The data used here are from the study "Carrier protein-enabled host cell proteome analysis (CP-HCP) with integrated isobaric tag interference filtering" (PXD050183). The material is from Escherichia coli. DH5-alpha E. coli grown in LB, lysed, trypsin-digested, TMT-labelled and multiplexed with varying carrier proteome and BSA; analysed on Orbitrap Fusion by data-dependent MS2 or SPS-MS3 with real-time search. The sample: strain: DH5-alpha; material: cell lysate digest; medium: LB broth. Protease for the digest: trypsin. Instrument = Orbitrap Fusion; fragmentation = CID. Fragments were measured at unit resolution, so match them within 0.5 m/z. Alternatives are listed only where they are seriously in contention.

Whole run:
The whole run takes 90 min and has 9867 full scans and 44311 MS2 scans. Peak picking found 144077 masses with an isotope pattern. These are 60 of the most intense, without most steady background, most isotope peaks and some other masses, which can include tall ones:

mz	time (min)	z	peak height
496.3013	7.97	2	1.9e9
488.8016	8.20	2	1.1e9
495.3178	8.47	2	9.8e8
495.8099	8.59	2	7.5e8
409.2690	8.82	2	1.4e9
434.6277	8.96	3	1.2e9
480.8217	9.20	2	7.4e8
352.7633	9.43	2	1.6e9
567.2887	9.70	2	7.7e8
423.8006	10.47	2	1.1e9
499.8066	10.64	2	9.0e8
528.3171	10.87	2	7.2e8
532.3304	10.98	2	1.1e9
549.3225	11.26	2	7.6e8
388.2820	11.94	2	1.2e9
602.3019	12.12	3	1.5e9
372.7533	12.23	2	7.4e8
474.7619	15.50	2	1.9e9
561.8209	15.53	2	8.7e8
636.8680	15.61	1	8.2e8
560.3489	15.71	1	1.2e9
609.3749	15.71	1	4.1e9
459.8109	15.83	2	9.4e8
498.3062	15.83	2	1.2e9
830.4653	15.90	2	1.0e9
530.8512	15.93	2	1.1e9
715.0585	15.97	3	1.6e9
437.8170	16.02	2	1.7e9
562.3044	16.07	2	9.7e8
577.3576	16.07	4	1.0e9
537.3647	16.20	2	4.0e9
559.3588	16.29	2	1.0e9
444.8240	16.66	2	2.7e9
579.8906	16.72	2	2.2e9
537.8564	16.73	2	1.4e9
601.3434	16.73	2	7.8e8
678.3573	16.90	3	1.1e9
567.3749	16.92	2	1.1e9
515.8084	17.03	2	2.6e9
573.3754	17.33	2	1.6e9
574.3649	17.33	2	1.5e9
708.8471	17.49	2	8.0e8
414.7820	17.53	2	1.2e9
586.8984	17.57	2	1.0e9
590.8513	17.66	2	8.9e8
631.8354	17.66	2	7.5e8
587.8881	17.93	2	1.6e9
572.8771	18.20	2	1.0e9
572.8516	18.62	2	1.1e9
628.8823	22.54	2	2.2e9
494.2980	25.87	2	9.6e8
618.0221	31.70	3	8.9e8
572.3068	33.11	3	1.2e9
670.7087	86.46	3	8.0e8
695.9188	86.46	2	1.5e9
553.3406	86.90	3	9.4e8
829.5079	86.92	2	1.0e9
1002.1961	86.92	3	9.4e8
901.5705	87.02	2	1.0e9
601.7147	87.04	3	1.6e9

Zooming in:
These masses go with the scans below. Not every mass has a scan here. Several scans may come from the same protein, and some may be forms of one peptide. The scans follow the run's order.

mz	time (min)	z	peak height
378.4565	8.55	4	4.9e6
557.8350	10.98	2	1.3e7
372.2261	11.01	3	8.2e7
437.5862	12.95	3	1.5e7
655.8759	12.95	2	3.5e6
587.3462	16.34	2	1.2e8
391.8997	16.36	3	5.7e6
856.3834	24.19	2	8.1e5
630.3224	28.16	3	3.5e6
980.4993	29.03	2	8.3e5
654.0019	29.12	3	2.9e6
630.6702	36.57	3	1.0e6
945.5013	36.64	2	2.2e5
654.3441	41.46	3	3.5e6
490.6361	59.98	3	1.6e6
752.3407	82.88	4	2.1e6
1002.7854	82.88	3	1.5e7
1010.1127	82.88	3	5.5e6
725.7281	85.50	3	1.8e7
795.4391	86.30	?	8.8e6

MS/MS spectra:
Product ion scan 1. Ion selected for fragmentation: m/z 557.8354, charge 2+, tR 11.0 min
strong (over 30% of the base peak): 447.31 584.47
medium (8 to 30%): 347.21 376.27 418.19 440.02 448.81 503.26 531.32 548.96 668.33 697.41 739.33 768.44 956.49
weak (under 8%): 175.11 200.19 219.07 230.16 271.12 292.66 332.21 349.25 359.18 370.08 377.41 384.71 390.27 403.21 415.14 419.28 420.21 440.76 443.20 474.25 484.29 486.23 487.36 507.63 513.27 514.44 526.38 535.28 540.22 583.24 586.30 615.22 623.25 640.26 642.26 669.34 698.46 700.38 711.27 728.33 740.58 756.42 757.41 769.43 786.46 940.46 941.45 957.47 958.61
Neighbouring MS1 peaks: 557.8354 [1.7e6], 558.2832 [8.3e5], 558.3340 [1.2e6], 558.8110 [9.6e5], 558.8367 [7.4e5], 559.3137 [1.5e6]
Possible peptides:
1. FAQAIHAK[TMT6plex] - 0.99
From: Isocitrate lyase (aceA, P0A9G6)
Fragment matches:
376.27	y1
447.31	y2
584.47	y3
697.41	y4
349.25	y4++
768.44	y5
384.71	y5++
448.81	y6++
484.29	y7++
219.07	b2
347.21	b3
418.19	b4
531.32	b5
668.33	b6
739.33	b7
513.27	b5-H2O
390.27	a4
503.26	a5
640.26	a6
548.96	p-H2O++
377.41	y1 iso1
419.28	b4 iso1
669.34	b6 iso1
698.46	y4 iso1
769.43	y5 iso1

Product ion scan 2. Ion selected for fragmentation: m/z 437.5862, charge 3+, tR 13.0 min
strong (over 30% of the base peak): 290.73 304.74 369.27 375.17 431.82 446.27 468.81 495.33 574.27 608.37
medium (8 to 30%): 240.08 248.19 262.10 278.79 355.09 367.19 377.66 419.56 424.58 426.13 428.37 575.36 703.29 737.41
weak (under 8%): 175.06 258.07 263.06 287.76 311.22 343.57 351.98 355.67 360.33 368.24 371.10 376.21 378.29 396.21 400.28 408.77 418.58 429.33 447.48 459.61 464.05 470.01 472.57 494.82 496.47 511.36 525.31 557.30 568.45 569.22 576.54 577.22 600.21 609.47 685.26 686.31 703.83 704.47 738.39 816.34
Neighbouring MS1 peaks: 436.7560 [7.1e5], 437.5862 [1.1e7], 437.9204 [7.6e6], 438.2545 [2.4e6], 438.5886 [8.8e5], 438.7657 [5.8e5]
Possible peptides:
1. [TMT6plex]-HAGIEQAISR - 0.99
From: Isocitrate lyase (aceA, P0A9G6)
Fragment matches:
175.06	y1
262.10	y2
375.17	y3
446.27	y4
574.27	y5
287.76	y5++
703.29	y6
816.34	y7
408.77	y7++
367.19	b1
495.33	b3
248.19	b3++
608.37	b4
304.74	b4++
737.41	b5
369.27	b5++
468.81	b7++
525.31	b8++
278.79	y5-H2O++
428.37	y8-H2O++ or y4-H2O
431.82	p-H2O+++
368.24	b1 iso1
376.21	y3 iso1
496.47	b3 iso1
575.36	y5 iso1
609.47	b4 iso1
738.39	b5 iso1

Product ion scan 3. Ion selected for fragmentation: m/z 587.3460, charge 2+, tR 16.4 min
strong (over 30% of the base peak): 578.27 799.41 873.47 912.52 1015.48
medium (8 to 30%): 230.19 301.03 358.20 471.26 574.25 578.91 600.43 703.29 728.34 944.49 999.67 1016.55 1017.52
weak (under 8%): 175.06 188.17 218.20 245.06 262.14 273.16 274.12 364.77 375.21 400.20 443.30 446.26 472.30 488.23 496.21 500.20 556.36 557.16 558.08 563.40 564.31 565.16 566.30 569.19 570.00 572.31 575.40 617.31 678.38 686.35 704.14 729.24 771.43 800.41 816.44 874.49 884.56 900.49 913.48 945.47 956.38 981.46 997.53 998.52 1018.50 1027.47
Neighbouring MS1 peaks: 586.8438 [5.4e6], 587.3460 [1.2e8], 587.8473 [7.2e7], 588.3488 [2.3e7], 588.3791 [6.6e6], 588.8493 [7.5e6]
Compared with scan 2, this peptide measures about 137.06 Da lighter. Recurring here: that scan's y1, y2, y3, y4, y5, y6 and y7. Moved by the same mass: scan 2's b3 to 358.20 (b2 here), b4 to 471.26 (b3 here), b5 to 600.43 (b4 here).
Possible peptides:
1. [TMT6plex]-AGIEQAISR - 0.99
From: Isocitrate lyase (aceA, P0A9G6)
Fragment matches:
175.06	y1
262.14	y2
375.21	y3
446.26	y4
574.25	y5
703.29	y6
816.44	y7
873.47	y8
301.03	b1
358.20	b2
471.26	b3
600.43	b4
728.34	b5
799.41	b6
912.52	b7
999.67	b8
245.06	y2-NH3
556.36	y5-H2O
686.35	y6-NH3
981.46	b8-H2O
273.16	a1
443.30	a3
572.31	a4
771.43	a6
578.27	p-H2O++
472.30	b3 iso1
575.40	y5 iso1
704.14	y6 iso1
729.24	b5 iso1
800.41	b6 iso1
874.49	y8 iso1
913.48	b7 iso1

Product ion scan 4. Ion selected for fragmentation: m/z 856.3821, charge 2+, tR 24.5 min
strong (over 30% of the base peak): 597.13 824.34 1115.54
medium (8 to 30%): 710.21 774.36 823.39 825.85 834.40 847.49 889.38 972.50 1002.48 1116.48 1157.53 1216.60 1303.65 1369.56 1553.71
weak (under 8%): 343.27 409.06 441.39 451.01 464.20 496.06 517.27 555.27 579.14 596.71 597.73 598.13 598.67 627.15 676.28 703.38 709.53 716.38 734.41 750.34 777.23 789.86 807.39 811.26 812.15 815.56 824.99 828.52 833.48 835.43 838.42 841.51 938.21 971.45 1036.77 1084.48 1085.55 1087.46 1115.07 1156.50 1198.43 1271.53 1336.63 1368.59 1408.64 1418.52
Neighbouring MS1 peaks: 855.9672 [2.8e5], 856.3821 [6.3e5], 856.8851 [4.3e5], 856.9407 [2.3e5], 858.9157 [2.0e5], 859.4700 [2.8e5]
Possible peptides:
1. [TMT6plex]-TDADAADLITSDC[Carbamidomethyl]D - 0.99
From: Isocitrate lyase (aceA, P0A9G6)
Fragment matches:
409.06	y3
496.06	y4
597.13	y5
710.21	y6
823.39	y7
517.27	b3
703.38	b5
774.36	b6
889.38	b7
1002.48	b8
1115.54	b9
1216.60	b10
1303.65	b11
1418.52	b12
579.14	y5-H2O
847.49	p-H2O++
1116.48	b9 iso1

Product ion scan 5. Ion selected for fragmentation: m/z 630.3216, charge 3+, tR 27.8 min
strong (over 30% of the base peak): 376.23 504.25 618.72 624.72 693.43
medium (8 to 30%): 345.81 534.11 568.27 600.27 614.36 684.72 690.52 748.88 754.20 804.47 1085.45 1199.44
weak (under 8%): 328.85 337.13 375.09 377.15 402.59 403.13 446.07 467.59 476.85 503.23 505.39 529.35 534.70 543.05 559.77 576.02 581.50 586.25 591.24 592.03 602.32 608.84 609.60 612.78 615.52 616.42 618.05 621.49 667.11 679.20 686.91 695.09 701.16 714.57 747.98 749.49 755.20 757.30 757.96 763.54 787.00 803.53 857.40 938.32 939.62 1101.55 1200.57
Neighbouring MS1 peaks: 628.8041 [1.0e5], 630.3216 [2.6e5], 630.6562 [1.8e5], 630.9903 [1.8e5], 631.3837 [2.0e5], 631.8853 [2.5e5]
Possible peptides:
1. [TMT6plex]-YNC[Carbamidomethyl]SPSFNWQK[TMT6plex] - 0.99
From: Isocitrate lyase (aceA, P0A9G6)
Fragment matches:
376.23	y1
504.25	y2
690.52	y3
345.81	y3++
804.47	y4
568.27	y7++
748.88	y10++
754.20	b4
938.32	b6
1085.45	b7
1199.44	b8
600.27	b8++
693.43	b9++
757.30	b10++
534.11	b7-H2O++
684.72	b9-H2O++ or b9-NH3++
377.15	y1 iso1
505.39	y2 iso1
755.20	b4 iso1
1200.57	b8 iso1

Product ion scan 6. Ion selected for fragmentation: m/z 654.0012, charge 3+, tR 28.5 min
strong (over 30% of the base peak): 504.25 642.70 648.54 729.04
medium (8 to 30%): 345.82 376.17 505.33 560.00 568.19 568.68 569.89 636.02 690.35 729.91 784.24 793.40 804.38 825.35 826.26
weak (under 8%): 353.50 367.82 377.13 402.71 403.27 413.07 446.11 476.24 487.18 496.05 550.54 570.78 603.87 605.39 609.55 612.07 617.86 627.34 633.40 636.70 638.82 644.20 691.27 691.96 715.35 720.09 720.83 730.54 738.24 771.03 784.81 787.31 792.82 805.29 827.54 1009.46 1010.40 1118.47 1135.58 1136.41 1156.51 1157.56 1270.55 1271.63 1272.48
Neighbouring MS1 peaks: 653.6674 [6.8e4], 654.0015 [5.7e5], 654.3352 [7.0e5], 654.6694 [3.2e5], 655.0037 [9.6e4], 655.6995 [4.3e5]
Relative to scan 5, this peptide measures about 71.04 Da heavier. The peaks in common include that scan's y1, y2, y3, y3++, y4 and y7++. Moved by the same mass, divided by the ion's charge: scan 5's b4 to 825.35 (b5 here), b6 to 1009.46 (b7 here), b7 to 1156.51 (b8 here), b8 to 1270.55 (b9 here), b8++ to 636.02 (b9++ here).
Possible peptides:
1. [TMT6plex]-AYNC[Carbamidomethyl]SPSFNWQK[TMT6plex] - 0.99
From: Isocitrate lyase (aceA, P0A9G6)
Fragment matches:
376.17	y1
504.25	y2
690.35	y3
345.82	y3++
804.38	y4
402.71	y4++
476.24	y5++
1135.58	y7
568.68	y7++
691.96	y9++
738.24	b4
825.35	b5
1009.46	b7
1156.51	b8
1270.55	b9
636.02	b9++
729.04	b10++
792.82	b11++
569.89	b8-H2O++
784.24	b11-H2O++ or b11-NH3++
377.13	y1 iso1
691.27	y3 iso1
805.29	y4 iso1
826.26	b5 iso1
1010.40	b7 iso1
1136.41	y7 iso1
1157.56	b8 iso1
1271.63	b9 iso1

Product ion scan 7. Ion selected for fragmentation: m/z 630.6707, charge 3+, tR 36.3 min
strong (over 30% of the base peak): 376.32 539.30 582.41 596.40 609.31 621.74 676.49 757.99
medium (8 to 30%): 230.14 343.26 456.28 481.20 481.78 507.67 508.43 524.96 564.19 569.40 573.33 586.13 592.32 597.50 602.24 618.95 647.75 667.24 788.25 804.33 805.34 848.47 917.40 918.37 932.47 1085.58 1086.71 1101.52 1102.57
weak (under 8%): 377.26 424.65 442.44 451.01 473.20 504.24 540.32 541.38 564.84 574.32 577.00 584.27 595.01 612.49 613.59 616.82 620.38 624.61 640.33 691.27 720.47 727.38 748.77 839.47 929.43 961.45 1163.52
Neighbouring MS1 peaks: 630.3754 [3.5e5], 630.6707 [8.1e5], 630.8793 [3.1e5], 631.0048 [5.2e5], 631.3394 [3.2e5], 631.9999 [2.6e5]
Possible peptides:
1. [TMT6plex]-SFQQQLSDMGYK[TMT6plex] - 0.99
From: Isocitrate lyase (aceA, P0A9G6)
Fragment matches:
376.32	y1
539.30	y2
596.40	y3
727.38	y4
929.43	y6
586.13	y8++
592.32	b3
720.47	b4
848.47	b5
961.45	b6
481.20	b6++
524.96	b7++
1163.52	b8
582.41	b8++
647.75	b9++
676.49	b10++
757.99	b11++
456.28	y6-H2O++
577.00	y8-H2O++
573.33	b8-H2O++
377.26	y1 iso1
540.32	y2 iso1
597.50	y3 iso1

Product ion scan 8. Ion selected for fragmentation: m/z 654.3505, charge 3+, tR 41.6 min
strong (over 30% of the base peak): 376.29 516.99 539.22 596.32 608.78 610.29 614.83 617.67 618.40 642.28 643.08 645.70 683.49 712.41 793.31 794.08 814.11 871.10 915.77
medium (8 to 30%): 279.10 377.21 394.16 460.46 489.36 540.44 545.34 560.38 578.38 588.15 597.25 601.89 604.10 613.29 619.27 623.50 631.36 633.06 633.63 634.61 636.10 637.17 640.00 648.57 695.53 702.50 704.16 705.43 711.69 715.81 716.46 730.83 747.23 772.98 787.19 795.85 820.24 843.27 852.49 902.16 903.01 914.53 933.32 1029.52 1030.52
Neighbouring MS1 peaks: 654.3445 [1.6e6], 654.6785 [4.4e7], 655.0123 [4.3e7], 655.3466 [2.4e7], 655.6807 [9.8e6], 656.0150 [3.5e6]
Relative to scan 7, the neutral mass is about 71.04 Da heavier. The peaks in common include scan 7's y1, y2 and y3. Moved by the same mass, divided by the ion's charge: that scan's b6++ to 516.99 (b7++ here), b7++ to 560.38 (b8++ here), b8++ to 617.67 (b9++ here), b9++ to 683.49 (b10++ here), b11++ to 793.31 (b12++ here).
Possible peptides:
1. [TMT6plex]-ASFQQQLSDMGYK[TMT6plex] - 0.80
From: Isocitrate lyase (aceA, P0A9G6), if the peptide is right
Fragment matches:
376.29	y1
539.22	y2
596.32	y3
460.46	b6++
516.99	b7++
560.38	b8++
617.67	b9++
683.49	b10++
793.31	b12++
578.38	y3-H2O
608.78	b9-H2O++
648.57	p-H2O+++
377.21	y1 iso1
597.25	y3 iso1

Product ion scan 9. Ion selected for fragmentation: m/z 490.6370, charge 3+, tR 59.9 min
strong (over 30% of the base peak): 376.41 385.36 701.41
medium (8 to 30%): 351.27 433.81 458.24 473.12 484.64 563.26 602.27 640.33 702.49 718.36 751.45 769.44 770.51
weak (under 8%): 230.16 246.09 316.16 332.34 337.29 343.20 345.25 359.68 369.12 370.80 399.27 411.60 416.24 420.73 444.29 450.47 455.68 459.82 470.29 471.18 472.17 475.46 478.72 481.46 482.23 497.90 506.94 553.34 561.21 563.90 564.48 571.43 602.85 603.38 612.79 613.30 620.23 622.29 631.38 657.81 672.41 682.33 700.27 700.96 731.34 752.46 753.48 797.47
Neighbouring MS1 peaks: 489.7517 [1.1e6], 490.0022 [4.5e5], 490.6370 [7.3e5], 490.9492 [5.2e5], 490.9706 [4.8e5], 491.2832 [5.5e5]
Possible peptides:
1. [TMT6plex]-DVTGVPTLLVAR - 0.99
From: Isocitrate lyase (aceA, P0A9G6)
Fragment matches:
246.09	y2
458.24	y4
571.43	y5
672.41	y6
769.44	y7
385.36	y7++
444.29	b2
602.27	b4
701.41	b5
351.27	b5++
553.34	y5-H2O
751.45	y7-H2O
376.41	y7-H2O++
416.24	a2
563.26	y11++ or b9++
484.64	p-H2O+++
702.49	b5 iso1
770.51	y7 iso1

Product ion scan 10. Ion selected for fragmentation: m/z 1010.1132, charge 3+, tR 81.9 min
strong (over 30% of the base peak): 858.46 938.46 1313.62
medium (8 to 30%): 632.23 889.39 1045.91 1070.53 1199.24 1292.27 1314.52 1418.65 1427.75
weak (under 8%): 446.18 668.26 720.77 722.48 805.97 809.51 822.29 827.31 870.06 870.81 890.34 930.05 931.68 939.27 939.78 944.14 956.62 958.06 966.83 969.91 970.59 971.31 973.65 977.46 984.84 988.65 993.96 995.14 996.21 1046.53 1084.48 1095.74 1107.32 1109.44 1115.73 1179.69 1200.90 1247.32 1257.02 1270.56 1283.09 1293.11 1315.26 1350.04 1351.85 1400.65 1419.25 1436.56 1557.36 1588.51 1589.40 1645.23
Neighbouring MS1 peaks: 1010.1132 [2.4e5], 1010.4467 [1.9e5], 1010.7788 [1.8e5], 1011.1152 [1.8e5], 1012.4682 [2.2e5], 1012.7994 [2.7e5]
Possible peptides:
1. [TMT6plex]-TDADAADLITSDC[Carbamidomethyl]DPYDSEFITGER and a sodium ion in place of a proton (+21.982 Da), position not fixed by the fragments - 0.40
From: Isocitrate lyase (aceA, P0A9G6), if the peptide is right
Fragment matches:
722.48	y6
938.46	y8
668.26	y11++
805.97	y13++
1070.53	y18++
1199.24	y21++
1292.27	y23++
446.18	b2
632.23	b4
889.39	b7
1418.65	b12
977.46	b16++
1045.91	b17++
1427.75	b24++
1400.65	b12-H2O
890.34	b7 iso1
939.27	y8 iso1

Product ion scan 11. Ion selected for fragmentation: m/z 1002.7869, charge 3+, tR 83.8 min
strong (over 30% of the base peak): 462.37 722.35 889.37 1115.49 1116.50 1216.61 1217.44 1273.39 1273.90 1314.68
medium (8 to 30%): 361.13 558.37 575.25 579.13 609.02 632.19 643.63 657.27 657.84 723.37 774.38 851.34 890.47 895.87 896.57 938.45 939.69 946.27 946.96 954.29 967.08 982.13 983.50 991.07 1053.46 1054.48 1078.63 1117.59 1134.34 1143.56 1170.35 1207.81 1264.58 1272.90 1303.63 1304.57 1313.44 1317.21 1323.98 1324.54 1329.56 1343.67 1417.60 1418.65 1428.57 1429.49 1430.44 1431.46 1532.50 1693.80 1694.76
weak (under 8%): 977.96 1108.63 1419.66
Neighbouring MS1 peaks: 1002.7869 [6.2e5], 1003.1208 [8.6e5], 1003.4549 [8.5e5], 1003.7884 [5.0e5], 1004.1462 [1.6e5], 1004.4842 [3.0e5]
Against scan 4, this peptide measures about 1294.59 Da heavier. Recurring here: scan 4's b6, b7, b9, b11 and b12.
Possible peptides:
1. [TMT6plex]-TDADAADLITSDC[Carbamidomethyl]DPYDSEFITGER - 0.99
From: Isocitrate lyase (aceA, P0A9G6)
Fragment matches:
361.13	y3
462.37	y4
575.25	y5
722.35	y6
851.34	y7
938.45	y8
1053.46	y9
1313.44	y11
657.27	y11++
1428.57	y12
946.27	y16++
632.19	b4
774.38	b6
889.37	b7
1115.49	b9
1303.63	b11
1418.65	b12
1693.80	b14
1078.63	b18++
1273.39	b21++
1329.56	y24-H2O++
1314.68	b22-H2O++
609.02	y10++ or b10++
895.87	y15++ or b15++
723.37	y6 iso1
890.47	b7 iso1
1054.48	y9 iso1
1116.50	b9 iso1
1304.57	b11 iso1
1419.66	b12 iso1
1429.49	y12 iso1

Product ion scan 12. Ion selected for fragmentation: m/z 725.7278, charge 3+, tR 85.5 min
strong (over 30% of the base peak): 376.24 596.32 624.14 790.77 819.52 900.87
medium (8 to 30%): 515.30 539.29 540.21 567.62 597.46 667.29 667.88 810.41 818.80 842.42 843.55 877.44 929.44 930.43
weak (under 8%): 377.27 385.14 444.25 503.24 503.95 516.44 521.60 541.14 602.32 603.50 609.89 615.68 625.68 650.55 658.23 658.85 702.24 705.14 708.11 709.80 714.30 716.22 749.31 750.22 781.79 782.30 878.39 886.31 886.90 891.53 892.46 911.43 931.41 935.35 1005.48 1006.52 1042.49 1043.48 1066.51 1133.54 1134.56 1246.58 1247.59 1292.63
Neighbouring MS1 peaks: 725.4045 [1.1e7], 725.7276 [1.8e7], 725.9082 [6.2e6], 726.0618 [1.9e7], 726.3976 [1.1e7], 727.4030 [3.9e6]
Relative to scan 7, the neutral mass is about 285.17 Da heavier. Shared peaks include scan 7's y1, y2, y3 and y6. Moved by the same mass, divided by the ion's charge: scan 7's b3 to 877.44 (b6 here), b4 to 1005.48 (b7 here), b5 to 1133.54 (b8 here), b6 to 1246.58 (b9 here), b6++ to 624.14 (b9++ here).
Possible peptides:
1. [TMT6plex]-TIASFQQQLSDMGYK[TMT6plex] - 0.99
From: Isocitrate lyase (aceA, P0A9G6)
Fragment matches:
376.24	y1
539.29	y2
596.32	y3
842.42	y5
929.44	y6
1042.49	y7
444.25	b2
515.30	b3
602.32	b4
749.31	b5
877.44	b6
1005.48	b7
503.24	b7++
1133.54	b8
567.62	b8++
1246.58	b9
624.14	b9++
667.29	b10++
790.77	b12++
818.80	b13++
900.87	b14++
911.43	y6-H2O
810.41	b13-H2O++ or b13-NH3++
377.27	y1 iso1
516.44	b3 iso1
540.21	y2 iso1
597.46	y3 iso1
603.50	b4 iso1
878.39	b6 iso1
930.43	y6 iso1
1006.52	b7 iso1
1134.56	b8 iso1
1247.59	b9 iso1

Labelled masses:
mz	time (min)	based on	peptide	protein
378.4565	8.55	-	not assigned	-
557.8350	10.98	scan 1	FAQAIHAK[TMT6plex]	aceA
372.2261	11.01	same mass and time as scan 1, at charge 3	FAQAIHAK[TMT6plex]	aceA
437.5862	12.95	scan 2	[TMT6plex]-HAGIEQAISR	aceA
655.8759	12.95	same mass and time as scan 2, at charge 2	[TMT6plex]-HAGIEQAISR	aceA
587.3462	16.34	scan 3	[TMT6plex]-AGIEQAISR	aceA
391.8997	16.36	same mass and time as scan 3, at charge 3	[TMT6plex]-AGIEQAISR	aceA
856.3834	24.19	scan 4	[TMT6plex]-TDADAADLITSDC[Carbamidomethyl]D	aceA
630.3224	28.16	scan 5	[TMT6plex]-YNC[Carbamidomethyl]SPSFNWQK[TMT6plex]	aceA
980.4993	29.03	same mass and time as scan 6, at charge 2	[TMT6plex]-AYNC[Carbamidomethyl]SPSFNWQK[TMT6plex]	aceA
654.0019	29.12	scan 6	[TMT6plex]-AYNC[Carbamidomethyl]SPSFNWQK[TMT6plex]	aceA
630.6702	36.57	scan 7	[TMT6plex]-SFQQQLSDMGYK[TMT6plex]	aceA
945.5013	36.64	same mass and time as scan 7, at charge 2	[TMT6plex]-SFQQQLSDMGYK[TMT6plex]	aceA
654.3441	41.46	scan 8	[TMT6plex]-ASFQQQLSDMGYK[TMT6plex] (uncertain)	aceA, if the peptide is right
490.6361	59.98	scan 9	[TMT6plex]-DVTGVPTLLVAR	aceA
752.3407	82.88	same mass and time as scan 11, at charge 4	[TMT6plex]-TDADAADLITSDC[Carbamidomethyl]DPYDSEFITGER	aceA
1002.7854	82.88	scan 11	[TMT6plex]-TDADAADLITSDC[Carbamidomethyl]DPYDSEFITGER	aceA
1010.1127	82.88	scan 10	[TMT6plex]-TDADAADLITSDC[Carbamidomethyl]DPYDSEFITGER, carrying a sodium ion in place of a proton (+21.982 Da) at an undetermined site (only a guess)	aceA, if the peptide is right
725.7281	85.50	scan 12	[TMT6plex]-TIASFQQQLSDMGYK[TMT6plex]	aceA
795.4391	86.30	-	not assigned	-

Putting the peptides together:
- Scans 1, 2, 3, 4, 5, 6, 7, 9, 11 and 12: 10 peptides of Isocitrate lyase (aceA, P0A9G6). These scans cover residues 221-257, 266-275, 301-308, 315-326 and 332-346 of its 434 residues. Scans 8 and 10 may belong here too.